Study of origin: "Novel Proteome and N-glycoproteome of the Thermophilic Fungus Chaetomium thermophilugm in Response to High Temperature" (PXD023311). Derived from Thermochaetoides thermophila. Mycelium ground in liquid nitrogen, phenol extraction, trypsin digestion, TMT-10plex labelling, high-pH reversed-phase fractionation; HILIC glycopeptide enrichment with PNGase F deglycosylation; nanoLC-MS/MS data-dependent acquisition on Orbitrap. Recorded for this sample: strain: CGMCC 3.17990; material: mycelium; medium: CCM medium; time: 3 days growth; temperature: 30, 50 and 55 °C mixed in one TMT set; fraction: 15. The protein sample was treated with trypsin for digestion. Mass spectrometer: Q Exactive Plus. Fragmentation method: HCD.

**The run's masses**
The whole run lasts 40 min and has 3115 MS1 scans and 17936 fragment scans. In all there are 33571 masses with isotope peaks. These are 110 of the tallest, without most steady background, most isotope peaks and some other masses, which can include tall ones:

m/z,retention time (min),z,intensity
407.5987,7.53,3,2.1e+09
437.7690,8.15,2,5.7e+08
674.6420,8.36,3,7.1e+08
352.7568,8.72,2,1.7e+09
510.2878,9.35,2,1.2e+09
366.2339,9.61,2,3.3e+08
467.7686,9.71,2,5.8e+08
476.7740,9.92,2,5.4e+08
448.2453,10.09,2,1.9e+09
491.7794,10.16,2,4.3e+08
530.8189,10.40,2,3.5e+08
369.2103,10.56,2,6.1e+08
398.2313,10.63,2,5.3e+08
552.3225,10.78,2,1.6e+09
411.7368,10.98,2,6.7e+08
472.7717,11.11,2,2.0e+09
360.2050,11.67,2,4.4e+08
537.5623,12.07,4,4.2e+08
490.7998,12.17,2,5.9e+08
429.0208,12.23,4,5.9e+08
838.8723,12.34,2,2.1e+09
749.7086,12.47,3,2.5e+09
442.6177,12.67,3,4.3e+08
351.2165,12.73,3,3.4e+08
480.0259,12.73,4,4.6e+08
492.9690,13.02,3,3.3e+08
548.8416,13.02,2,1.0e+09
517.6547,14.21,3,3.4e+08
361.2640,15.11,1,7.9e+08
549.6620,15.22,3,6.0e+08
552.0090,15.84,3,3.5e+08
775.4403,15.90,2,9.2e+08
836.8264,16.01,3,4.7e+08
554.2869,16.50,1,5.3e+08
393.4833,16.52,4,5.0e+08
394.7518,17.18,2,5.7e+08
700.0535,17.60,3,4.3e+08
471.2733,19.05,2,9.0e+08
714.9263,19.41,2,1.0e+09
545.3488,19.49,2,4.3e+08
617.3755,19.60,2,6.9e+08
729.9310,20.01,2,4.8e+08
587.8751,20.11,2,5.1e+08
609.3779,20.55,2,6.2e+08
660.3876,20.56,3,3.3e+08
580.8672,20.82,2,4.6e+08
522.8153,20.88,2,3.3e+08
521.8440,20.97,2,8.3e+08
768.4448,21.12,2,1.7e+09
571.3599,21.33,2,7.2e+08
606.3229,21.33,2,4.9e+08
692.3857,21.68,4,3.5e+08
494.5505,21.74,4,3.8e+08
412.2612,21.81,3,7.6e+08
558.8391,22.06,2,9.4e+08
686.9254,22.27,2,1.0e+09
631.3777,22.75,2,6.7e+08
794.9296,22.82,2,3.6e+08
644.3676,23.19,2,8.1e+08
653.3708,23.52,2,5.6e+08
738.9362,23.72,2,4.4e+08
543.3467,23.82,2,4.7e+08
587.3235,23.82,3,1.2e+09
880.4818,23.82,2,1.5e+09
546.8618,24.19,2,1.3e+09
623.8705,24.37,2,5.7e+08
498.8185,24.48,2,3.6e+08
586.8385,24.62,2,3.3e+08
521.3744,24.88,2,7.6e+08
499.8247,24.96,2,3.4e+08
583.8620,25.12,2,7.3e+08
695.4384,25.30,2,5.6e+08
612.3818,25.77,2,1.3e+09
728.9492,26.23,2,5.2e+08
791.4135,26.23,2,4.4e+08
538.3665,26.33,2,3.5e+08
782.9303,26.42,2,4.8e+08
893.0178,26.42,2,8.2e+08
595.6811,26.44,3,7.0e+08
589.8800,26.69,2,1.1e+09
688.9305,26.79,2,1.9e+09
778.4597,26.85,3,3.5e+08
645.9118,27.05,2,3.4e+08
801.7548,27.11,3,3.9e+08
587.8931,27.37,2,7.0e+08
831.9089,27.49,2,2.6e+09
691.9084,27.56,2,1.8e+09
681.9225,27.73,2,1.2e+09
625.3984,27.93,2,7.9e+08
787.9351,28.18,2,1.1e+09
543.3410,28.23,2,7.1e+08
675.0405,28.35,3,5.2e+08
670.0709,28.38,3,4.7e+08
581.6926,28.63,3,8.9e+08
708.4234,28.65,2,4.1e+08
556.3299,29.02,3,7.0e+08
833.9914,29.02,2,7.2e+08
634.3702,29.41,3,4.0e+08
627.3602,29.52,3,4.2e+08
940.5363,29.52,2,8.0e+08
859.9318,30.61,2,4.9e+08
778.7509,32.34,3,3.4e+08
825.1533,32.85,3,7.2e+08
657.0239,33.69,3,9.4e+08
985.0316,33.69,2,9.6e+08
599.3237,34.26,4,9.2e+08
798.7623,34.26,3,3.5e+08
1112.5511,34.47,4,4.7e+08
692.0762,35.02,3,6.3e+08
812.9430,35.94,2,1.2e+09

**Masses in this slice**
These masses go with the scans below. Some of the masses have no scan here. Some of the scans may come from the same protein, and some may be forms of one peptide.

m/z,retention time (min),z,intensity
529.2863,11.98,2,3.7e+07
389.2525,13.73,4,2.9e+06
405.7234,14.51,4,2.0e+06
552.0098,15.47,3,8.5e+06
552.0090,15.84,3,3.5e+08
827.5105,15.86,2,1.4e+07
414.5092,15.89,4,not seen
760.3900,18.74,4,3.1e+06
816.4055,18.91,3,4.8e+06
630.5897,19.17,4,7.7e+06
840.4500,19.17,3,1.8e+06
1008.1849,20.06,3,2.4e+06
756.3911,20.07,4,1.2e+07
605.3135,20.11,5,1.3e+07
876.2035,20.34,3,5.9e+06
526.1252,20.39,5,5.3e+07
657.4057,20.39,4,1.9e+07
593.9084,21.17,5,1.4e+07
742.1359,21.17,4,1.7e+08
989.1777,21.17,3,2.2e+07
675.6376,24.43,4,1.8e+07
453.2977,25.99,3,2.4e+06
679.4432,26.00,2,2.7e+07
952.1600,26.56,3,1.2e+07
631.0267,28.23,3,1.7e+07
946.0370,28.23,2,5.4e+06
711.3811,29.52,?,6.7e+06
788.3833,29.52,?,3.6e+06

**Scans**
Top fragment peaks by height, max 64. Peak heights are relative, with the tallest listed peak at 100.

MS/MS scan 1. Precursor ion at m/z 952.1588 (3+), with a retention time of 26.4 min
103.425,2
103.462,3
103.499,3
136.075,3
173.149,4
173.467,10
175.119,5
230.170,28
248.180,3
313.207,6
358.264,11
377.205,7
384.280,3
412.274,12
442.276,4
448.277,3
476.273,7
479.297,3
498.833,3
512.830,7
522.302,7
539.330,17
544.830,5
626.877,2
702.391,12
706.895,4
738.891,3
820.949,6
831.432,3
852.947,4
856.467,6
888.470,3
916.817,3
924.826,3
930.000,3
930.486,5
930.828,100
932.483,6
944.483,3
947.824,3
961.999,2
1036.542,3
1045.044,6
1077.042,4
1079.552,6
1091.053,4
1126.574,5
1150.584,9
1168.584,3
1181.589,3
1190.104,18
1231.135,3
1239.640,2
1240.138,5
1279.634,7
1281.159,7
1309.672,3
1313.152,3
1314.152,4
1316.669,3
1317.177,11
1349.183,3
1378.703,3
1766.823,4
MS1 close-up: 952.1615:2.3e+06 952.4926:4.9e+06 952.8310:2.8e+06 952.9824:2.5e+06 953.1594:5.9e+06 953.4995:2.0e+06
Candidate peptides:
* [+229.1629]-M[+15.9949]VPTK[+229.1629]PM[+57.0215]C[+57.0215]VEAFTEYPPLGR	0.40
Protein: Elongation factor 1-alpha (CTHT_0012210, G0S136, Chaetomium thermophilum), if the peptide is right
Peak annotations: 136.075 (immonium Y), 175.119 (y1), 230.170 (whole tag), 377.205 (b1), 412.274 (b2-CH4SO), 442.276 (y4), 448.277 (a2), 476.273 (b2), 522.302 (y5-NH3), 539.330 (y5), 702.391 (y6), 738.891 (b8 2+), 831.432 (y7), 852.947 (b10 2+), 888.470 (b11 2+), 930.828 (parent-CH4SO 3+), 932.483 (y8), 961.999 (b12 2+), 1077.042 (b14 2+), 1079.552 (y9), 1091.053 (y16 2+), 1150.584 (y10), 1181.589 (y18-NH3 2+), 1190.104 (y18 2+), 1231.135 (y19-NH3 2+), 1239.640 (y19 2+), 1240.138 (y19 2+ iso1), 1279.634 (y11), 1378.703 (y12)

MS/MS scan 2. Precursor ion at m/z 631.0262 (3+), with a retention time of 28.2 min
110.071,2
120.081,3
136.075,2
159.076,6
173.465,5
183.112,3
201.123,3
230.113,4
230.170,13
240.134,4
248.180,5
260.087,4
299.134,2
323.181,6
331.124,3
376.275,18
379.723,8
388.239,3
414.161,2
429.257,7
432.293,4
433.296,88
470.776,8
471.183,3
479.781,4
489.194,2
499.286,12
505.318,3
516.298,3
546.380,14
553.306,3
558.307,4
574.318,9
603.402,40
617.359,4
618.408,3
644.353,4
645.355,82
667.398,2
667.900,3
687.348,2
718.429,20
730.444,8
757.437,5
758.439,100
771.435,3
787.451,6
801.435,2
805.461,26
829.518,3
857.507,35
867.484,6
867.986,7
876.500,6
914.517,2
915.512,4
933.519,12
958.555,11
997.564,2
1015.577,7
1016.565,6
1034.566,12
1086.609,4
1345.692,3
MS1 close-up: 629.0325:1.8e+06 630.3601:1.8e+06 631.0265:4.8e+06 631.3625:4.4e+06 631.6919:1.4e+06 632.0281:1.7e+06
Candidate peptides:
* [+229.1629]-GTWAIVTGASDGLGK[+229.1629]	0.99
Protein: Very-long-chain 3-oxoacyl-CoA reductase (CTHT_0036260, G0S7B5, Chaetomium thermophilum)
Peak annotations: 159.076 (internal TG), 183.112 (internal VT-H2O), 201.123 (internal VT), 230.113 (internal TGA), 230.170 (whole tag), 260.087 (internal SDG), 331.124 (internal GASD), 376.275 (y1), 388.239 (b2), 433.296 (y2), 546.380 (y3), 574.318 (b3), 603.402 (y4), 617.359 (a4), 645.355 (b4), 718.429 (y5), 730.444 (a5), 758.439 (b5), 787.451 (y6-H2O), 805.461 (y6), 829.518 (a6), 857.507 (b6), 876.500 (y7), 915.512 (y8-H2O), 933.519 (y8), 958.555 (b7), 997.564 (b8-H2O), 1015.577 (b8), 1016.565 (y9-H2O), 1034.566 (y9), 1086.609 (b9), 1345.692 (b12)

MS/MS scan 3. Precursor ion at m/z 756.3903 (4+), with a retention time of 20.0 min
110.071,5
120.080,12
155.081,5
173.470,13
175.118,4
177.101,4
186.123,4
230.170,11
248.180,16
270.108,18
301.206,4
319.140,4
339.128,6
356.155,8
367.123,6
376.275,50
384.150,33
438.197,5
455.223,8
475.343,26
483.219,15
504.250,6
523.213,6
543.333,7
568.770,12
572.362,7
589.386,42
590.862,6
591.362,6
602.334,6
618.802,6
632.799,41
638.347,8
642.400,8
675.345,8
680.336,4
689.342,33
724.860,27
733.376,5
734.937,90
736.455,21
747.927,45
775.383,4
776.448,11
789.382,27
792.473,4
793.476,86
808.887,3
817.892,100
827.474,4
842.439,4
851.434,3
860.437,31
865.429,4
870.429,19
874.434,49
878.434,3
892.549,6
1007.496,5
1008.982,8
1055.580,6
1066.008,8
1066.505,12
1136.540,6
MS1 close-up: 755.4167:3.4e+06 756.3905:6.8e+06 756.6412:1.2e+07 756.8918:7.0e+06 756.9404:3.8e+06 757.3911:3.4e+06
Candidate peptides:
* [+229.1629]-SVE[+57.0215]MHHEQLAEGLPGDNVGFNVK[+229.1629]	0.70
Protein: Elongation factor 1-alpha (CTHT_0012210, G0S136, Chaetomium thermophilum), if the peptide is right
Peak annotations: 110.071 (immonium H), 120.080 (immonium F), 155.081 (internal PG), 230.170 (whole tag), 270.108 (internal PGD), 319.140 (internal GFN), 376.275 (y1), 384.150 (internal PGDN), 475.343 (y2), 483.219 (internal PGDNV), 504.250 (b6 2+), 568.770 (b7 2+), 572.362 (y3-NH3), 589.386 (y3), 602.334 (b3), 632.799 (b8 2+), 638.347 (y10 2+), 680.336 (b9-H2O 2+), 689.342 (b9 2+), 724.860 (b10 2+), 733.376 (b4), 736.455 (y4), 776.448 (y5-NH3), 789.382 (b11 2+), 793.476 (y5), 808.887 (b12-H2O 2+), 817.892 (b12 2+), 842.439 (a5), 865.429 (b13-H2O 2+), 870.429 (b5), 874.434 (b13 2+), 892.549 (y6), 1007.496 (b6), 1008.982 (b16 2+), 1066.008 (b17 2+), 1066.505 (b17 2+ iso1), 1136.540 (b7)

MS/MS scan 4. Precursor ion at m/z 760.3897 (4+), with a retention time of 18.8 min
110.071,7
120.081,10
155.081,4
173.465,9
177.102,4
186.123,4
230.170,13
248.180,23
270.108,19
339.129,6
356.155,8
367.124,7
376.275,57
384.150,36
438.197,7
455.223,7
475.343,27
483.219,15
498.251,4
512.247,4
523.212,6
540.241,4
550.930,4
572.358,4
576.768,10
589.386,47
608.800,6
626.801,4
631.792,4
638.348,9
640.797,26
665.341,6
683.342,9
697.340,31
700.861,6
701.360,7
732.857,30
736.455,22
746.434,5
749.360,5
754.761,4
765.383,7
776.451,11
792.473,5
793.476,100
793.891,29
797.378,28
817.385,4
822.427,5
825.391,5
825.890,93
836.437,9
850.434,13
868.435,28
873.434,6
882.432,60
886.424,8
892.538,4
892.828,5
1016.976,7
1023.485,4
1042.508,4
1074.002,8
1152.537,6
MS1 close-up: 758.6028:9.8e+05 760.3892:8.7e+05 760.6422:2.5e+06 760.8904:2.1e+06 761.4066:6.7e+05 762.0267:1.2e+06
Candidate peptides:
* [+229.1629]-SVE[+57.0215]M[+15.9949]HHEQLAEGLPGDNVGFNVK[+229.1629]	0.45
* [+229.1629]-SVEM[+15.9949]H[+57.0215]HEQLAEGLPGDNVGFNVK[+229.1629]	0.25
Protein: Elongation factor 1-alpha (CTHT_0012210, G0S136, Chaetomium thermophilum), if the peptide is right
Peak annotations for the leading candidate: 110.071 (immonium H), 120.081 (immonium F), 155.081 (internal PG), 230.170 (whole tag), 270.108 (internal PGD), 376.275 (y1), 384.150 (internal PGDN), 475.343 (y2), 483.219 (internal PGDNV), 512.247 (b6 2+), 540.241 (internal PGDNVG), 550.930 (b12 3+), 572.358 (y3-NH3), 576.768 (b7 2+), 589.386 (y3), 631.792 (b8-H2O 2+), 638.348 (y10 2+), 640.797 (b8 2+), 697.340 (b9 2+), 732.857 (b10 2+), 736.455 (y4), 776.451 (y5-NH3), 793.476 (y5), 797.378 (b11 2+), 817.385 (b20 3+), 822.427 (b5-CH4SO), 825.890 (b12 2+), 873.434 (b13-H2O 2+), 882.432 (b13 2+), 886.424 (b5), 892.538 (y6), 1016.976 (b16 2+), 1023.485 (b6), 1074.002 (b17 2+), 1152.537 (b7)

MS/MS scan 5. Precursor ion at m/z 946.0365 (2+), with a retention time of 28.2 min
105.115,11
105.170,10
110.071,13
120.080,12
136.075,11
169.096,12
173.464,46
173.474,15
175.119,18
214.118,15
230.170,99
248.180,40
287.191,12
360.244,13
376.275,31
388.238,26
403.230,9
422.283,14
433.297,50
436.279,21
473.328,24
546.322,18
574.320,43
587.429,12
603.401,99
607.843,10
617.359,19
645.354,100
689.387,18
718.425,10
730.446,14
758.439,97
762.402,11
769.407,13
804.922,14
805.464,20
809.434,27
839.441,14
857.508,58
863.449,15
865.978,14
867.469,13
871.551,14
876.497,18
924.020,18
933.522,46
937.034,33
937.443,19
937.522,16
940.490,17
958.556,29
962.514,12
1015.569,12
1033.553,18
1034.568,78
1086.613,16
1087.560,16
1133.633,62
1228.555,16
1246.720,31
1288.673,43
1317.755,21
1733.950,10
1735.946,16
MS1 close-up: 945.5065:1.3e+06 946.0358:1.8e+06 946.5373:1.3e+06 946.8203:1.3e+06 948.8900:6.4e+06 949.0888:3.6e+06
Same neutral mass as scan 2, at another charge and at about the same time. The peaks in common include scan 2's y1, y2, y4, y5, y6, y7, y8 and y9.
Candidate peptides:
* [+229.1629]-GTWAIVTGASDGLGK[+229.1629]	0.99
Protein: Very-long-chain 3-oxoacyl-CoA reductase (CTHT_0036260, G0S7B5, Chaetomium thermophilum)
Peak annotations: 230.170 (whole tag), 287.191 (b1), 360.244 (a2), 376.275 (y1), 388.238 (b2), 433.297 (y2), 546.322 (a3), 574.320 (b3), 603.401 (y4), 617.359 (a4), 645.354 (b4), 718.425 (y5), 730.446 (a5), 758.439 (b5), 805.464 (y6), 857.508 (b6), 876.497 (y7), 933.522 (y8), 937.034 (parent-H2O 2+), 937.522 (parent-NH3 2+), 958.556 (b7), 1015.569 (b8), 1034.568 (y9), 1086.613 (b9), 1133.633 (y10), 1246.720 (y11), 1288.673 (b11), 1317.755 (y12)
Apparently also in the isolation window: [+229.1629]-SATC[+57.0215]LTVASSTGGNTLFTGSFDGK[+229.1629]/3 at m/z 946.48, with 762.402 (b5), 839.441 (y6), 863.449 (b6), 940.490 (y7), 962.514 (b7), 1033.553 (b8), 1087.560 (y8)

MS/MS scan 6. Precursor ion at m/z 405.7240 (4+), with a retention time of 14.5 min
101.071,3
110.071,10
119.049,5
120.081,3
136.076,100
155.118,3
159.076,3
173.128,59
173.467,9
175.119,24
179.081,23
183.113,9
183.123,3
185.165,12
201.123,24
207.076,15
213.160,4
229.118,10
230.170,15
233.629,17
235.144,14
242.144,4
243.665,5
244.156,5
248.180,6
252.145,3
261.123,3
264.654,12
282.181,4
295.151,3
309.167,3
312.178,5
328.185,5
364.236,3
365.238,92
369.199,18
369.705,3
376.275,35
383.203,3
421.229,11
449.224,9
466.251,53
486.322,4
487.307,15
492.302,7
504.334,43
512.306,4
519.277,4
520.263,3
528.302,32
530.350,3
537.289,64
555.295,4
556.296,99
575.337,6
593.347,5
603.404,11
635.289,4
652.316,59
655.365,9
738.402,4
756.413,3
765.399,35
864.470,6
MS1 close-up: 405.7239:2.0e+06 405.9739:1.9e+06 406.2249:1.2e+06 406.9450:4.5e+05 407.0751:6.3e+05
Candidate peptides:
* [+229.1629]-YYVTVIDAPGHR	0.99
Protein: Elongation factor 1-alpha (CTHT_0012210, G0S136, Chaetomium thermophilum)
Peak annotations: 110.071 (immonium H), 136.076 (immonium Y), 173.128 (internal VT-CO), 175.119 (y1), 183.113 (internal VT-H2O), 185.165 (internal VI-CO), 201.123 (internal VT), 213.160 (internal VI), 229.118 (internal ID), 230.170 (whole tag), 233.629 (y4 2+), 295.151 (y2-NH3), 312.178 (y2), 328.185 (internal VID), 365.238 (a1), 369.199 (y3), 383.203 (y7 2+), 449.224 (y4-NH3), 466.251 (y4), 520.263 (y5-NH3), 528.302 (a2), 537.289 (y5), 556.296 (b2), 635.289 (y6-NH3), 652.316 (y6), 655.365 (b3), 738.402 (b4-H2O), 756.413 (b4), 765.399 (y7), 864.470 (y8)

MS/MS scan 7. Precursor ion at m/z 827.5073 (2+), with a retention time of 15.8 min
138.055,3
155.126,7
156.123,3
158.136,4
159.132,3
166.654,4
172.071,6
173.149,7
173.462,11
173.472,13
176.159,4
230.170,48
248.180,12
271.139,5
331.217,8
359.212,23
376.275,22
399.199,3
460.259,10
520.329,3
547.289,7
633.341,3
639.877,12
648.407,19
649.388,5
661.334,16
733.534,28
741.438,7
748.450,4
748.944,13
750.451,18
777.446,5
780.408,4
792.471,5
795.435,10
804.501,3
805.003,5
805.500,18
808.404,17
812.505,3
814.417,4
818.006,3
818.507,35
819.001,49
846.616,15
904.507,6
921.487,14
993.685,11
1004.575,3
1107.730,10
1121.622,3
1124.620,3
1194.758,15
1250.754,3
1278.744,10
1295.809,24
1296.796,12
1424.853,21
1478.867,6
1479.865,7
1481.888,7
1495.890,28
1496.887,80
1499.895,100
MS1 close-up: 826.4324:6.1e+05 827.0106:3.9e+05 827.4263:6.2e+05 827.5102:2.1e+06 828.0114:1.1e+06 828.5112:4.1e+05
Candidate peptides:
* [+229.1629]-ETSNFIK[+229.1629]K[+229.1629]	0.99
Protein: Elongation factor 1-alpha (CTHT_0012210, G0S136, Chaetomium thermophilum)
Peak annotations: 230.170 (whole tag), 331.217 (a1), 359.212 (b1), 376.275 (y1), 460.259 (b2), 547.289 (b3), 633.341 (a4), 639.877 (b7 2+), 648.407 (y7 2+), 661.334 (b4), 733.534 (y2), 780.408 (a5), 808.404 (b5), 818.507 (parent-H2O 2+), 819.001 (parent-NH3 2+), 846.616 (y3), 921.487 (b6), 993.685 (y4), 1107.730 (y5), 1194.758 (y6), 1250.754 (a7), 1278.744 (b7), 1295.809 (y7)

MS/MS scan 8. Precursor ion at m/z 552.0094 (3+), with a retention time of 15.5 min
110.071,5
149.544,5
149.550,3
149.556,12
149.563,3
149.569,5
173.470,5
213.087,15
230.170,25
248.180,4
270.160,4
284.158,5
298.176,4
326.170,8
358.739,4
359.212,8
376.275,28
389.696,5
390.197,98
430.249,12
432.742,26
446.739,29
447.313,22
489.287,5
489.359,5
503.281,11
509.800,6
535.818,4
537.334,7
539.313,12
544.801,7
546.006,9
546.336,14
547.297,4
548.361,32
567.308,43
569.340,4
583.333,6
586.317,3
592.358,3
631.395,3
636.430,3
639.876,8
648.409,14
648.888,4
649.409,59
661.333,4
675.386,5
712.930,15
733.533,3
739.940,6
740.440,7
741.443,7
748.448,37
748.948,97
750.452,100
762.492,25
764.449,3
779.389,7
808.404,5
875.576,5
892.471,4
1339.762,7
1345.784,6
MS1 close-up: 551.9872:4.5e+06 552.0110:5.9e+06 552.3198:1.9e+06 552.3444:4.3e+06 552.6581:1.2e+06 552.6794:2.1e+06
The same neutral mass as scan 7, in a different charge state and at about the same time. Shared peaks include scan 7's b1, b3, b4, b5, b7 2+, y1, y2 and y7 2+.
Candidate peptides:
* [+229.1629]-ETSNFIK[+229.1629]K[+229.1629]	0.90
Protein: Elongation factor 1-alpha (CTHT_0012210, G0S136, Chaetomium thermophilum)
Peak annotations: 230.170 (whole tag), 359.212 (b1), 376.275 (y1), 546.006 (parent-H2O 3+), 546.336 (parent-NH3 3+), 547.297 (b3), 639.876 (b7 2+), 648.409 (y7 2+), 661.333 (b4), 733.533 (y2), 808.404 (b5)
Apparently also in the isolation window: [+229.1629]-EAHPDILTTAK[+229.1629]/3 at m/z 551.99, with 430.249 (b2), 447.313 (y2), 548.361 (y3), 567.308 (b3), 649.409 (y4), 762.492 (y5), 779.389 (b5), 875.576 (y6), 892.471 (b6)

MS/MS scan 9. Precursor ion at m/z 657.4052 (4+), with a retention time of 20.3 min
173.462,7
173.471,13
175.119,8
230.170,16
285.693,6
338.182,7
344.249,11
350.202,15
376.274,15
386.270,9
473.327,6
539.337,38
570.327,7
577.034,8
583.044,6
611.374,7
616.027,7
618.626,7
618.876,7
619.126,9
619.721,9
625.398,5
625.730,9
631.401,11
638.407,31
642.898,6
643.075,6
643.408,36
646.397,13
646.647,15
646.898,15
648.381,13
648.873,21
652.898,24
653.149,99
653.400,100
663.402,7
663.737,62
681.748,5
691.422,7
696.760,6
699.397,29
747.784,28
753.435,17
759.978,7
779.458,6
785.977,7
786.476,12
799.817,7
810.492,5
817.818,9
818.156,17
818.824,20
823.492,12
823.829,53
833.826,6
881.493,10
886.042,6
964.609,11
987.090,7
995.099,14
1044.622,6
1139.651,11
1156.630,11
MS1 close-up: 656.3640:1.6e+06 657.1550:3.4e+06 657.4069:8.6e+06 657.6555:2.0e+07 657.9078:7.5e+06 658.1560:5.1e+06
Candidate peptides:
* [+229.1629]-RPTDK[+229.1629]PLRLPLQDVYK[+229.1629]	0.99
Protein: Elongation factor 1-alpha (CTHT_0012210, G0S136, Chaetomium thermophilum)
Peak annotations: 230.170 (whole tag), 350.202 (b4 2+), 376.274 (y1), 386.270 (b1), 539.337 (y2), 625.398 (b12 3+), 625.730 (b12 3+ iso1), 638.407 (y3), 643.408 (y12 3+), 652.898 (parent-H2O 4+), 653.149 (parent-NH3 4+), 653.400 (parent-NH3 4+ iso1), 663.737 (b13 3+), 681.748 (y13 3+), 696.760 (b14 3+), 699.397 (b4), 747.784 (y15 3+), 753.435 (y4), 759.978 (b9-NH3 2+), 785.977 (y11 2+), 786.476 (y11 2+ iso1), 881.493 (y5), 964.609 (y12 2+), 995.099 (b13 2+)

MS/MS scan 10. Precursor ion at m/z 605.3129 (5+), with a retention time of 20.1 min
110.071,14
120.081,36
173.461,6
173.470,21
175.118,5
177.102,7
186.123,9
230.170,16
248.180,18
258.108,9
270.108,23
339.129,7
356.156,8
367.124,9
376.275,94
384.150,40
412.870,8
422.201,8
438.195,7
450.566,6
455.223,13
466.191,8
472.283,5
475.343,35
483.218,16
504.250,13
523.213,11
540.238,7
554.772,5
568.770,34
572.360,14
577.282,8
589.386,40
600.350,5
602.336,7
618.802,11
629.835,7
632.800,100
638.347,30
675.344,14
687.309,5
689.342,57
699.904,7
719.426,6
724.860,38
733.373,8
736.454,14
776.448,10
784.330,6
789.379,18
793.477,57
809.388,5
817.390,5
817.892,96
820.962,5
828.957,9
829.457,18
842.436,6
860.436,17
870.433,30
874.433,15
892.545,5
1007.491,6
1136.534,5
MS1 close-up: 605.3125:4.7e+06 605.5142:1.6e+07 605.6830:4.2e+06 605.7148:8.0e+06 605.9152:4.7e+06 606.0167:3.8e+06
Candidate peptides:
* [+229.1629]-SVE[+57.0215]MHHEQLAEGLPGDNVGFNVK[+229.1629]	0.65
Protein: Elongation factor 1-alpha (CTHT_0012210, G0S136, Chaetomium thermophilum), if the peptide is right
Peak annotations: 110.071 (immonium H), 120.081 (immonium F), 230.170 (whole tag), 258.108 (internal EQ), 270.108 (internal PGD), 376.275 (y1), 384.150 (internal PGDN), 422.201 (b8 3+), 475.343 (y2), 483.218 (internal PGDNV), 504.250 (b6 2+), 540.238 (internal PGDNVG), 568.770 (b7 2+), 572.360 (y3-NH3), 589.386 (y3), 602.336 (b3), 629.835 (y10-NH3 2+), 632.800 (b8 2+), 638.347 (y10 2+), 689.342 (b9 2+), 719.426 (y4-NH3), 724.860 (b10 2+), 733.373 (b4), 736.454 (y4), 776.448 (y5-NH3), 789.379 (b11 2+), 793.477 (y5), 817.892 (b12 2+), 842.436 (a5), 870.433 (b5), 874.433 (b13 2+), 892.545 (y6), 1007.491 (b6), 1136.534 (b7)

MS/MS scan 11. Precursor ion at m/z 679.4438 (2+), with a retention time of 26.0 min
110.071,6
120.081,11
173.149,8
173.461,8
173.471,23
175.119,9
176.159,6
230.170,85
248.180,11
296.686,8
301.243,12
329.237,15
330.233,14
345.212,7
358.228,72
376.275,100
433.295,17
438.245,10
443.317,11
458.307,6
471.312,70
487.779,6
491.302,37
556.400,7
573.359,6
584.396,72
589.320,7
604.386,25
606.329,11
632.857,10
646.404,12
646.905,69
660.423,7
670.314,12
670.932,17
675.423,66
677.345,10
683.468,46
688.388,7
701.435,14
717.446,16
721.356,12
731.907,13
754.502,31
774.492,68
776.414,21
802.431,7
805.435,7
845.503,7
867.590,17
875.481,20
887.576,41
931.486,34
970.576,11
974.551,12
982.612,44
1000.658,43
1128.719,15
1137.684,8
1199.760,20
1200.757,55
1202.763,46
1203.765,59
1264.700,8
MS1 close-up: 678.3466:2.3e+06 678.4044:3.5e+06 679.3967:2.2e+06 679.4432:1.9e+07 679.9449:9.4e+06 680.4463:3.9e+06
Candidate peptides:
* [+229.1629]-QLIVALN[+0.9840]K[+229.1629]	0.99
Protein: Elongation factor 1-alpha (CTHT_0012210, G0S136, Chaetomium thermophilum)
Peak annotations: 230.170 (whole tag), 330.233 (a1), 358.228 (b1), 376.275 (y1), 443.317 (a2), 471.312 (b2), 491.302 (y2), 556.400 (a3), 584.396 (b3), 604.386 (y3), 670.932 (parent-NH3 2+), 675.423 (y4), 683.468 (b4), 754.502 (b5), 774.492 (y5), 867.590 (b6), 887.576 (y6), 982.612 (b7), 1000.658 (y7)

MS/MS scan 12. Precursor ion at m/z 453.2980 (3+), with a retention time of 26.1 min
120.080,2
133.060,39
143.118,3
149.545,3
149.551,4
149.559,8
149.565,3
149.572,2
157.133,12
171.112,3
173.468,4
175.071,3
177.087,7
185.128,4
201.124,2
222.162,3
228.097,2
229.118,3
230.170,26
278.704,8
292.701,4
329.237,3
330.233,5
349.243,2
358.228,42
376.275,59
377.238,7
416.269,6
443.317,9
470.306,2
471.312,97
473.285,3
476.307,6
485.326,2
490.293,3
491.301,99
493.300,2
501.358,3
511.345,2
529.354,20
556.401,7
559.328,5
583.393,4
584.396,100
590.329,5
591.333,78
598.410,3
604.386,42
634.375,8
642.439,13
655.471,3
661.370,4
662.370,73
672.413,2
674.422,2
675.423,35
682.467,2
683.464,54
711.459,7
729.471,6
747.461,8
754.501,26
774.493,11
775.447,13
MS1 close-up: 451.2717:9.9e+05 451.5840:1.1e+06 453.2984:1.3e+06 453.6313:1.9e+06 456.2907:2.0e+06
Same neutral mass as scan 11, at another charge and at about the same time. Shared peaks include that scan's b3, b4, b5, y1, y2, y3, y4 and y5.
Candidate peptides:
* [+229.1629]-QLIVALN[+0.9840]K[+229.1629]	0.99
Protein: Elongation factor 1-alpha (CTHT_0012210, G0S136, Chaetomium thermophilum)
Peak annotations: 143.118 (internal VA-CO), 157.133 (internal AL-CO), 171.112 (internal VA), 185.128 (internal AL), 201.124 (internal LN[+0.9840]-CO), 229.118 (internal LN[+0.9840]), 230.170 (whole tag), 330.233 (a1), 358.228 (b1), 376.275 (y1), 443.317 (a2), 471.312 (b2), 491.301 (y2), 556.401 (a3), 584.396 (b3), 604.386 (y3), 655.471 (a4), 675.423 (y4), 683.464 (b4), 754.501 (b5), 774.493 (y5)

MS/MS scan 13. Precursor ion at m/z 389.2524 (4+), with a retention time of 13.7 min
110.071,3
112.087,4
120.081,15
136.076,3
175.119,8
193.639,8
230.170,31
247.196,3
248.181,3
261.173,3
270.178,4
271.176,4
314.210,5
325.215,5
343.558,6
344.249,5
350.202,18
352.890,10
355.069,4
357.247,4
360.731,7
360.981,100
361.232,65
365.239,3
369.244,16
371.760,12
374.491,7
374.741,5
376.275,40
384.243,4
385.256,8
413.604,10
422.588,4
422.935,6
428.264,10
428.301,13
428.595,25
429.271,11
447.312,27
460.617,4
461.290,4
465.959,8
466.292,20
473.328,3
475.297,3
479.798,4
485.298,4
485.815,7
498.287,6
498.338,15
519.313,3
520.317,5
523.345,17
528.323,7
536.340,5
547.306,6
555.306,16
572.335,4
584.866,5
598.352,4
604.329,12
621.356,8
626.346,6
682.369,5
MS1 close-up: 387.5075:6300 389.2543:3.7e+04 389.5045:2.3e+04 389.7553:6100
Candidate peptides:
* [+229.1629]-RPTDK[+229.1629]PLRL	0.99
Protein: Elongation factor 1-alpha (CTHT_0012210, G0S136, Chaetomium thermophilum)
Peak annotations: 112.087 (immonium R-NH3), 193.639 (b1 2+), 230.170 (whole tag), 271.176 (y2-NH3), 350.202 (b4 2+), 352.890 (b5 3+), 422.935 (b7 3+), 428.301 (y5 2+), 466.292 (b2-NH3), 485.815 (y6 2+), 498.338 (y4), 520.317 (b5-NH3 2+), 536.340 (y7 2+), 584.866 (y8 2+), 682.369 (b4-NH3)

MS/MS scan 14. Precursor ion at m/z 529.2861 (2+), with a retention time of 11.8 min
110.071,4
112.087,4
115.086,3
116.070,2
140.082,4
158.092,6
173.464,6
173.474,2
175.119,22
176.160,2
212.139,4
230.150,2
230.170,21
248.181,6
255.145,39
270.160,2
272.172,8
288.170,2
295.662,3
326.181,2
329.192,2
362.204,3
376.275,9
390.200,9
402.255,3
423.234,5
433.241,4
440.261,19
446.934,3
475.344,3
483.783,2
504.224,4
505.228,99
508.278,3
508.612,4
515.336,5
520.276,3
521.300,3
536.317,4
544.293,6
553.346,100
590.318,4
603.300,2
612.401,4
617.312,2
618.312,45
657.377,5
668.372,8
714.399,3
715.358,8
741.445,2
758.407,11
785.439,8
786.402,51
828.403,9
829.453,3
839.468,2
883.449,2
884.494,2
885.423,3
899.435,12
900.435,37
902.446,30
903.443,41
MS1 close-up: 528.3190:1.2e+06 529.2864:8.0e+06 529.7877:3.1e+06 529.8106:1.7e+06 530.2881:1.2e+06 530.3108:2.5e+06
Candidate peptides:
* [+229.1629]-C[+57.0215]DIPAPR	0.99
Protein: Pre-mRNA splicing factor (Srp1)-like protein (CTHT_0045250, G0S9B7, Chaetomium thermophilum)
Peak annotations: 112.087 (immonium R-NH3), 158.092 (y1-NH3), 175.119 (y1), 230.170 (whole tag), 255.145 (y2-NH3), 272.172 (y2), 326.181 (y3-NH3), 362.204 (a1), 390.200 (b1), 423.234 (y4-NH3), 440.261 (y4), 505.228 (b2), 520.276 (parent-H2O 2+), 536.317 (y5-NH3), 553.346 (y5), 590.318 (a3), 618.312 (b3), 668.372 (y6), 715.358 (b4), 758.407 (a5), 786.402 (b5), 883.449 (b6)

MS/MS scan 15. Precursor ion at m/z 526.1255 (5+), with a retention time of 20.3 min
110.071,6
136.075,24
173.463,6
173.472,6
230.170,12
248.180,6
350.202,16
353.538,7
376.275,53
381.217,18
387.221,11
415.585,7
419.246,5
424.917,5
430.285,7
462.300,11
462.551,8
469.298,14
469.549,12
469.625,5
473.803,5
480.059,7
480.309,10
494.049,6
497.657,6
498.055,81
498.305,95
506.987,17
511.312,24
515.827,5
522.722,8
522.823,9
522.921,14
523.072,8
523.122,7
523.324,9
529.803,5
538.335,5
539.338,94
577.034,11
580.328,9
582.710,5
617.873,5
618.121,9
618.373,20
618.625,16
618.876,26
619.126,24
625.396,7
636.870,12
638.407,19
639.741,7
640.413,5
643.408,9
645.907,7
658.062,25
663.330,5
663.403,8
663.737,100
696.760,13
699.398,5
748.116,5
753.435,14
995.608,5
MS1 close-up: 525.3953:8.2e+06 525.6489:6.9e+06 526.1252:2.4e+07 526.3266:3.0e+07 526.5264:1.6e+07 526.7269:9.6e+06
The same neutral mass as scan 9, in a different charge state and at about the same time. Recurring here: scan 9's b12 3+, b13 3+, b14 3+, y1, y2, y3, y4 and y12 3+.
Candidate peptides:
* [+229.1629]-RPTDK[+229.1629]PLRLPLQDVYK[+229.1629]	0.90
Protein: Elongation factor 1-alpha (CTHT_0012210, G0S136, Chaetomium thermophilum)
Peak annotations: 136.075 (immonium Y), 230.170 (whole tag), 350.202 (b4 2+), 376.275 (y1), 522.722 (parent-NH3 5+), 522.921 (parent-NH3 5+ iso1), 523.122 (parent-NH3 5+ iso2), 523.324 (parent-NH3 5+ iso3), 539.338 (y2), 582.710 (b11 3+), 625.396 (b12 3+), 638.407 (y3), 643.408 (y12 3+), 663.737 (b13 3+), 696.760 (b14 3+), 699.398 (b4), 753.435 (y4)

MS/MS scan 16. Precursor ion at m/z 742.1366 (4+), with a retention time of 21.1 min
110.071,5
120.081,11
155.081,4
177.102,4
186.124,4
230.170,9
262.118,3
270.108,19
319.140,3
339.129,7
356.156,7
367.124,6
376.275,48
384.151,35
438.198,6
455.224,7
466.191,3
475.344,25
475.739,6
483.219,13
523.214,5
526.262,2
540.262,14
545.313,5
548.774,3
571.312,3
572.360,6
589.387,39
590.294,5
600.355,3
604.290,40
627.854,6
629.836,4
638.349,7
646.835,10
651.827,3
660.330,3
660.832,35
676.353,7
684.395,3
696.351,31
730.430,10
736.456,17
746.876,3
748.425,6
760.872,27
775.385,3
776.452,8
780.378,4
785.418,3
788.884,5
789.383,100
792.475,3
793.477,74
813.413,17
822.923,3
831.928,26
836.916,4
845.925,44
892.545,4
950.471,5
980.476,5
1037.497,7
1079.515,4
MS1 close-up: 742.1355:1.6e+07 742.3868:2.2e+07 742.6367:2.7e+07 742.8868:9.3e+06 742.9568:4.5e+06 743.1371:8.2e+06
Candidate peptides:
* [+229.1629]-SVEMHHEQLAEGLPGDNVGFNVK[+229.1629]	0.99
Protein: Elongation factor 1-alpha (CTHT_0012210, G0S136, Chaetomium thermophilum)
Peak annotations: 110.071 (immonium H), 120.081 (immonium F), 155.081 (internal PG), 230.170 (whole tag), 262.118 (internal FN), 270.108 (internal PGD), 319.140 (internal GFN), 376.275 (y1), 384.151 (internal PGDN), 475.344 (y2), 475.739 (b6 2+), 483.219 (internal PGDNV), 540.262 (b7 2+), 545.313 (b3), 572.360 (y3-NH3), 589.387 (y3), 604.290 (b8 2+), 629.836 (y10-NH3 2+), 638.349 (y10 2+), 651.827 (b9-H2O 2+), 660.832 (b9 2+), 676.353 (b4), 696.351 (b10 2+), 736.456 (y4), 760.872 (b11 2+), 776.452 (y5-NH3), 780.378 (b12-H2O 2+), 785.418 (a5), 789.383 (b12 2+), 793.477 (y5), 813.413 (b5), 836.916 (b13-H2O 2+), 845.925 (b13 2+), 892.545 (y6), 950.471 (b6), 980.476 (b16 2+), 1037.497 (b17 2+), 1079.515 (b7)

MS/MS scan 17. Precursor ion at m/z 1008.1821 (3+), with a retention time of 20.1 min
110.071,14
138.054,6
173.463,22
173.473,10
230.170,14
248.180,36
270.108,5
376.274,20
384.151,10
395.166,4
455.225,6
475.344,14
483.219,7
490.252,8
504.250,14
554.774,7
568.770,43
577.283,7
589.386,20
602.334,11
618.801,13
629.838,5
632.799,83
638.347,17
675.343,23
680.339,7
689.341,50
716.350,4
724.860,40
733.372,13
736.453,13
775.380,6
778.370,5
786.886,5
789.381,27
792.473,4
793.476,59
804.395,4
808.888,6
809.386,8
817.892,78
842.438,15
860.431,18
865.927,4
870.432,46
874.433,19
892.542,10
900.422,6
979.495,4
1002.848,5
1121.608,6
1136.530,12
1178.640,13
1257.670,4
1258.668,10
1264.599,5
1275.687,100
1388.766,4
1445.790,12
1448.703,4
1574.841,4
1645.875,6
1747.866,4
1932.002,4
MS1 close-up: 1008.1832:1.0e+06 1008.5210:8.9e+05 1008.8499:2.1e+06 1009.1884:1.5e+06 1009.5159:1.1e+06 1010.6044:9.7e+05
Relative to scan 16, this peptide measures about 57.01 Da heavier. Recurring here: that scan's y1, y2, y3, y4, y5, y6 and y10 2+. Moved by the same mass, divided by the ion's charge: that scan's b3 to 602.334, b4 to 733.372, b5 to 870.432, b6 2+ to 504.250, b7 to 1136.530.
Candidate peptides:
* [+229.1629]-SVE[+57.0215]MHHEQLAEGLPGDNVGFNVK[+229.1629]	0.70
Protein: Elongation factor 1-alpha (CTHT_0012210, G0S136, Chaetomium thermophilum), if the peptide is right
Peak annotations: 110.071 (immonium H), 230.170 (whole tag), 270.108 (internal PGD), 376.274 (y1), 384.151 (internal PGDN), 395.166 (internal HEQ), 475.344 (y2), 483.219 (internal PGDNV), 504.250 (b6 2+), 568.770 (b7 2+), 589.386 (y3), 602.334 (b3), 629.838 (y10-NH3 2+), 632.799 (b8 2+), 638.347 (y10 2+), 680.339 (b9-H2O 2+), 689.341 (b9 2+), 716.350 (b10-NH3 2+), 724.860 (b10 2+), 733.372 (b4), 736.453 (y4), 789.381 (b11 2+), 793.476 (y5), 808.888 (b12-H2O 2+), 809.386 (b12-NH3 2+), 817.892 (b12 2+), 842.438 (a5), 865.927 (b13-NH3 2+), 870.432 (b5), 874.433 (b13 2+), 892.542 (y6), 1121.608 (y8), 1136.530 (b7), 1178.640 (y9), 1257.670 (y10-H2O), 1258.668 (y10-NH3), 1264.599 (b8), 1275.687 (y10), 1388.766 (y11), 1445.790 (y12), 1448.703 (b10), 1574.841 (y13), 1645.875 (y14), 1747.866 (b13)

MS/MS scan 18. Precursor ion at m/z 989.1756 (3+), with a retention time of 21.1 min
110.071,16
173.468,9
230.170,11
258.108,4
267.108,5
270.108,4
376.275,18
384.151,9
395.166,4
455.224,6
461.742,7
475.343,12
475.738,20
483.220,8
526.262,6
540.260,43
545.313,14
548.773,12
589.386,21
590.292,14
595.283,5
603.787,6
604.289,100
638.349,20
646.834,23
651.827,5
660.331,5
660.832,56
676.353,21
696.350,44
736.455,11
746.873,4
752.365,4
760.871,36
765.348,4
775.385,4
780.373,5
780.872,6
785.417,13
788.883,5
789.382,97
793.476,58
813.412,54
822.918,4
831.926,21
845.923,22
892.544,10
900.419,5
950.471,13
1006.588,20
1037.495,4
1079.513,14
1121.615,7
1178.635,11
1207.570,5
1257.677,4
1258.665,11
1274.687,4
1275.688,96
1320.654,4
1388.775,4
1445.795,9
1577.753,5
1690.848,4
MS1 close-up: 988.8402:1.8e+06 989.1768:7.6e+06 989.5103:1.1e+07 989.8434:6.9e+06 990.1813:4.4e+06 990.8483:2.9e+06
The same neutral mass as scan 16, at another charge and at about the same time. Recurring here: that scan's b17 2+, y1, y2, y3, y4, y5, y6 and y10 2+.
Candidate peptides:
* [+229.1629]-SVEMHHEQLAEGLPGDNVGFNVK[+229.1629]	0.99
Protein: Elongation factor 1-alpha (CTHT_0012210, G0S136, Chaetomium thermophilum)
Peak annotations: 110.071 (immonium H), 230.170 (whole tag), 258.108 (internal EQ), 267.108 (internal HE), 270.108 (internal PGD), 376.275 (y1), 384.151 (internal PGDN), 395.166 (internal HEQ), 475.343 (y2), 475.738 (b6 2+), 483.220 (internal PGDNV), 540.260 (b7 2+), 545.313 (b3), 589.386 (y3), 595.283 (b8-H2O 2+), 604.289 (b8 2+), 638.349 (y10 2+), 651.827 (b9-H2O 2+), 660.832 (b9 2+), 676.353 (b4), 696.350 (b10 2+), 736.455 (y4), 752.365 (b11-NH3 2+), 760.871 (b11 2+), 780.373 (b12-H2O 2+), 780.872 (b12-NH3 2+), 785.417 (a5), 789.382 (b12 2+), 793.476 (y5), 813.412 (b5), 845.923 (b13 2+), 892.544 (y6), 950.471 (b6), 1006.588 (y7), 1037.495 (b17 2+), 1079.513 (b7), 1121.615 (y8), 1178.635 (y9), 1207.570 (b8), 1257.677 (y10-H2O), 1258.665 (y10-NH3), 1275.688 (y10), 1320.654 (b9), 1388.775 (y11), 1445.795 (y12), 1577.753 (b12), 1690.848 (b13)

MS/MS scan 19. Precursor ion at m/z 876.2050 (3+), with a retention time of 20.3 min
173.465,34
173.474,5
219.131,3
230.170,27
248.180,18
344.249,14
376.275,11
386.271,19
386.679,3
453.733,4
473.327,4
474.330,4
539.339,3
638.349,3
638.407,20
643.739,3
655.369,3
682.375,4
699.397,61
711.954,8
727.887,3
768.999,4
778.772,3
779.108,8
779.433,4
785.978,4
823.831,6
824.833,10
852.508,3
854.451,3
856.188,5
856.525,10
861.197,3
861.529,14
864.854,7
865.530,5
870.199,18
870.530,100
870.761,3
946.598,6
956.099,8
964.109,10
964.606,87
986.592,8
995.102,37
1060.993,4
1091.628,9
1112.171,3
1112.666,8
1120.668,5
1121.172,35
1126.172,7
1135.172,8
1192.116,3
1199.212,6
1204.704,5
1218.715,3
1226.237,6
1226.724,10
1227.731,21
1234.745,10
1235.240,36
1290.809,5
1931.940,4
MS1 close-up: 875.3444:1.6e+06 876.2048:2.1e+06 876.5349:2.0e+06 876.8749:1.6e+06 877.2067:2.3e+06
Same neutral mass as scan 9, at another charge and at about the same time. Recurring here: scan 9's b1, b4, b13 2+, y1, y2, y3, y11 2+ and y12 2+.
Candidate peptides:
* [+229.1629]-RPTDK[+229.1629]PLRLPLQDVYK[+229.1629]	0.99
Protein: Elongation factor 1-alpha (CTHT_0012210, G0S136, Chaetomium thermophilum)
Peak annotations: 230.170 (whole tag), 376.275 (y1), 386.271 (b1), 539.339 (y2), 638.407 (y3), 682.375 (b4-NH3), 699.397 (b4), 711.954 (b8 2+), 785.978 (y11 2+), 870.199 (parent-H2O 3+), 870.530 (parent-NH3 3+), 956.099 (y12-NH3 2+), 964.606 (y12 2+), 986.592 (b13-NH3 2+), 995.102 (b13 2+), 1091.628 (y7), 1112.171 (y15-H2O 2+), 1112.666 (y15-NH3 2+), 1121.172 (y15 2+), 1126.172 (b15 2+), 1204.704 (y8)

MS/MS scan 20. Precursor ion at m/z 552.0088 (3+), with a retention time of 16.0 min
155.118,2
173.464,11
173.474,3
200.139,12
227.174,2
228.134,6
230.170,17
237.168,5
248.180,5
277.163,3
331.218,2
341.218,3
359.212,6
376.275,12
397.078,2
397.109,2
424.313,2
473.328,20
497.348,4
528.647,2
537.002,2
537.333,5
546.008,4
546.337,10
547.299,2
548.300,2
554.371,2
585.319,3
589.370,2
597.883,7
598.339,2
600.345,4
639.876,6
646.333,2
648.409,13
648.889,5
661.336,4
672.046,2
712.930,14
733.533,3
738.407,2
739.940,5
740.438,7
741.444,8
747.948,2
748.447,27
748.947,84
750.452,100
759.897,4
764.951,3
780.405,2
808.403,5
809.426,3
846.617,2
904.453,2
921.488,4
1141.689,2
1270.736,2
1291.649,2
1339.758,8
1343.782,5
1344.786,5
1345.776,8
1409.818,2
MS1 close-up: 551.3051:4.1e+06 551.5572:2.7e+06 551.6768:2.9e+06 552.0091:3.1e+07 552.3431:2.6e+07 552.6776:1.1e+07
The same precursor as scan 8. Recurring here: scan 8's b1, b4, b5, b7 2+, y1, y2 and y7 2+.
Candidate peptides:
* [+229.1629]-ETSNFIK[+229.1629]K[+229.1629]	0.99
Protein: Elongation factor 1-alpha (CTHT_0012210, G0S136, Chaetomium thermophilum)
Peak annotations: 230.170 (whole tag), 331.218 (a1), 359.212 (b1), 376.275 (y1), 497.348 (y4 2+), 546.008 (parent-H2O 3+), 546.337 (parent-NH3 3+), 554.371 (y5 2+), 589.370 (y6-NH3 2+), 597.883 (y6 2+), 639.876 (b7 2+), 648.409 (y7 2+), 661.336 (b4), 733.533 (y2), 780.405 (a5), 808.403 (b5), 846.617 (y3), 904.453 (b6-NH3), 921.488 (b6)

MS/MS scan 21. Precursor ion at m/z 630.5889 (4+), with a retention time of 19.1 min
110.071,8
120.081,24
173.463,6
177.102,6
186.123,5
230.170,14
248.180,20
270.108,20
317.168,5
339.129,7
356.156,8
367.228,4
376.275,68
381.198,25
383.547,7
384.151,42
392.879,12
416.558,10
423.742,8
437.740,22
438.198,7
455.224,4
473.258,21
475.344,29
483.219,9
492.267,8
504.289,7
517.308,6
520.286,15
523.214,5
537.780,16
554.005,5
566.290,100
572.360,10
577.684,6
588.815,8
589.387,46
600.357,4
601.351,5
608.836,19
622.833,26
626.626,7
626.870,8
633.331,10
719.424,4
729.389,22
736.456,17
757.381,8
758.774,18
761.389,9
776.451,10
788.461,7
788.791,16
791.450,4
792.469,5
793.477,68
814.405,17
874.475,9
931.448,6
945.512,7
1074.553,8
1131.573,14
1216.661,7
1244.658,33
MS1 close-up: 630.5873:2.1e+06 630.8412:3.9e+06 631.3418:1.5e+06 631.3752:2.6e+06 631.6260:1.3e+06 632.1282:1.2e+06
Against scan 18, this peptide measures about 446.18 Da lighter. Shared peaks include that scan's y1, y2, y3, y4 and y5. Shifted by that mass, divided by the ion's charge: that scan's b5 to 367.228 (b1 here), b6 to 504.289 (b2 here), b7 to 633.331 (b3 here), b7 2+ to 317.168 (b3 2+ here), b8 to 761.389 (b4 here).
Candidate peptides:
* [+229.1629]-HHEQLAEGLPGDNVGFNVK[+229.1629]	0.99
Protein: Elongation factor 1-alpha (CTHT_0012210, G0S136, Chaetomium thermophilum)
Peak annotations: 110.071 (immonium H), 120.081 (immonium F), 230.170 (whole tag), 270.108 (internal PGD), 317.168 (b3 2+), 367.228 (b1), 376.275 (y1), 381.198 (b4 2+), 384.151 (internal PGDN), 437.740 (b5 2+), 473.258 (b6 2+), 475.344 (y2), 483.219 (internal PGDNV), 504.289 (b2), 537.780 (b7 2+), 566.290 (b8 2+), 572.360 (y3-NH3), 589.387 (y3), 622.833 (b9 2+), 633.331 (b3), 719.424 (y4-NH3), 736.456 (y4), 757.381 (b12 2+), 761.389 (b4), 776.451 (y5-NH3), 793.477 (y5), 814.405 (b13 2+), 874.475 (b5), 945.512 (b6), 1074.553 (b7), 1131.573 (b8), 1216.661 (a9), 1244.658 (b9)

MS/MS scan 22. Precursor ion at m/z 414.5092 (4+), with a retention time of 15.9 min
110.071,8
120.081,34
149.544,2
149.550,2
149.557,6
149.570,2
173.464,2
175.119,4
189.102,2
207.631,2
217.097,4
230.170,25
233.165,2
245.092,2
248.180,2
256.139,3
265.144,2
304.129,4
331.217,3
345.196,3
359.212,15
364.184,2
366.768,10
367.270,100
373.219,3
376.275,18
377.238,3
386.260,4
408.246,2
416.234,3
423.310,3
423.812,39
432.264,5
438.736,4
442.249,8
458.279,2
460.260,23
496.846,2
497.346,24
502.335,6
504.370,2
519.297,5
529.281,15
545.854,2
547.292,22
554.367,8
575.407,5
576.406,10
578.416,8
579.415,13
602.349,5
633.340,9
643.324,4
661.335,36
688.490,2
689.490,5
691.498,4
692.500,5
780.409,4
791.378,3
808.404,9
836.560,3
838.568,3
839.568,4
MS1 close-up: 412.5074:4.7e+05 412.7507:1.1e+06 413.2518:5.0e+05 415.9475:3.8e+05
Candidate peptides:
* [+229.1629]-ETSNFIK[+229.1629]K[+229.1629] picked at isotope +1	0.99
Protein: Elongation factor 1-alpha (CTHT_0012210, G0S136, Chaetomium thermophilum)
Peak annotations: 120.081 (immonium F), 230.170 (whole tag), 331.217 (a1), 359.212 (b1), 367.270 (y2 2+), 376.275 (y1), 423.812 (y3 2+), 432.264 (a2), 442.249 (b2-H2O), 460.260 (b2), 497.346 (y4 2+), 519.297 (a3), 529.281 (b3-H2O), 545.854 (y5-NH3 2+), 547.292 (b3), 554.367 (y5 2+), 633.340 (a4), 643.324 (b4-H2O), 661.335 (b4), 780.409 (a5), 791.378 (b5-NH3), 808.404 (b5)

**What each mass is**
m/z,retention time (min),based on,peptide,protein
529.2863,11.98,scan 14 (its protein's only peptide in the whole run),[+229.1629]-C[+57.0215]DIPAPR,Pre-mRNA splicing factor (Srp1)-like protein (G0S9B7) (rests on one peptide)
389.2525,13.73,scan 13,[+229.1629]-RPTDK[+229.1629]PLRL,Elongation factor 1-alpha (G0S136)
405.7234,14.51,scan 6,[+229.1629]-YYVTVIDAPGHR,Elongation factor 1-alpha (G0S136)
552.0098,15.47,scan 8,[+229.1629]-ETSNFIK[+229.1629]K[+229.1629],Elongation factor 1-alpha (G0S136)
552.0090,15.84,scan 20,[+229.1629]-ETSNFIK[+229.1629]K[+229.1629],Elongation factor 1-alpha (G0S136)
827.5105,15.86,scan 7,[+229.1629]-ETSNFIK[+229.1629]K[+229.1629],Elongation factor 1-alpha (G0S136)
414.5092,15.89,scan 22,[+229.1629]-ETSNFIK[+229.1629]K[+229.1629] picked at isotope +1,Elongation factor 1-alpha (G0S136)
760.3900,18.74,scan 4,[+229.1629]-SVE[+57.0215]M[+15.9949]HHEQLAEGLPGDNVGFNVK[+229.1629] (only a guess),"Elongation factor 1-alpha (G0S136), if the peptide is right"
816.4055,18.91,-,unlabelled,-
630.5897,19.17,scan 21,[+229.1629]-HHEQLAEGLPGDNVGFNVK[+229.1629],Elongation factor 1-alpha (G0S136)
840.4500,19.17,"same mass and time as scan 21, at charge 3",[+229.1629]-HHEQLAEGLPGDNVGFNVK[+229.1629],Elongation factor 1-alpha (G0S136)
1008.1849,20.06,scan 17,[+229.1629]-SVE[+57.0215]MHHEQLAEGLPGDNVGFNVK[+229.1629] (uncertain),"Elongation factor 1-alpha (G0S136), if the peptide is right"
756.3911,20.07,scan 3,[+229.1629]-SVE[+57.0215]MHHEQLAEGLPGDNVGFNVK[+229.1629] (uncertain),"Elongation factor 1-alpha (G0S136), if the peptide is right"
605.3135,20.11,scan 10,[+229.1629]-SVE[+57.0215]MHHEQLAEGLPGDNVGFNVK[+229.1629] (uncertain),"Elongation factor 1-alpha (G0S136), if the peptide is right"
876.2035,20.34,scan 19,[+229.1629]-RPTDK[+229.1629]PLRLPLQDVYK[+229.1629],Elongation factor 1-alpha (G0S136)
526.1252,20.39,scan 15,[+229.1629]-RPTDK[+229.1629]PLRLPLQDVYK[+229.1629],Elongation factor 1-alpha (G0S136)
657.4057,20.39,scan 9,[+229.1629]-RPTDK[+229.1629]PLRLPLQDVYK[+229.1629],Elongation factor 1-alpha (G0S136)
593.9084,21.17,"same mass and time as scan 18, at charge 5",[+229.1629]-SVEMHHEQLAEGLPGDNVGFNVK[+229.1629],Elongation factor 1-alpha (G0S136)
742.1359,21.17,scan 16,[+229.1629]-SVEMHHEQLAEGLPGDNVGFNVK[+229.1629],Elongation factor 1-alpha (G0S136)
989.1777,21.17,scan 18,[+229.1629]-SVEMHHEQLAEGLPGDNVGFNVK[+229.1629],Elongation factor 1-alpha (G0S136)
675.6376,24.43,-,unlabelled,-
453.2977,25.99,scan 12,[+229.1629]-QLIVALN[+0.9840]K[+229.1629],Elongation factor 1-alpha (G0S136)
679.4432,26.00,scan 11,[+229.1629]-QLIVALN[+0.9840]K[+229.1629],Elongation factor 1-alpha (G0S136)
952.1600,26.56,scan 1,[+229.1629]-M[+15.9949]VPTK[+229.1629]PM[+57.0215]C[+57.0215]VEAFTEYPPLGR (only a guess),"Elongation factor 1-alpha (G0S136), if the peptide is right"
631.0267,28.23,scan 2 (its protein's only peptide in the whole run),[+229.1629]-GTWAIVTGASDGLGK[+229.1629],Very-long-chain 3-oxoacyl-CoA reductase (G0S7B5) (rests on one peptide)
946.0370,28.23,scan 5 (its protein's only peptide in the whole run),[+229.1629]-GTWAIVTGASDGLGK[+229.1629],Very-long-chain 3-oxoacyl-CoA reductase (G0S7B5) (rests on one peptide)
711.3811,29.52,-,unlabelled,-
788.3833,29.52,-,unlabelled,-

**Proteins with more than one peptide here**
- Scans 6, 7, 8, 9, 11, 12, 13, 15, 16, 18, 19, 20, 21 and 22: 7 peptides of Elongation factor 1-alpha (CTHT_0012210, G0S136, Chaetomium thermophilum). These scans cover residues 86-97, 148-155, 172-179, 239-254 and 290-312 of its 460 residues. Scans 1, 3, 4, 10 and 17 may belong here too.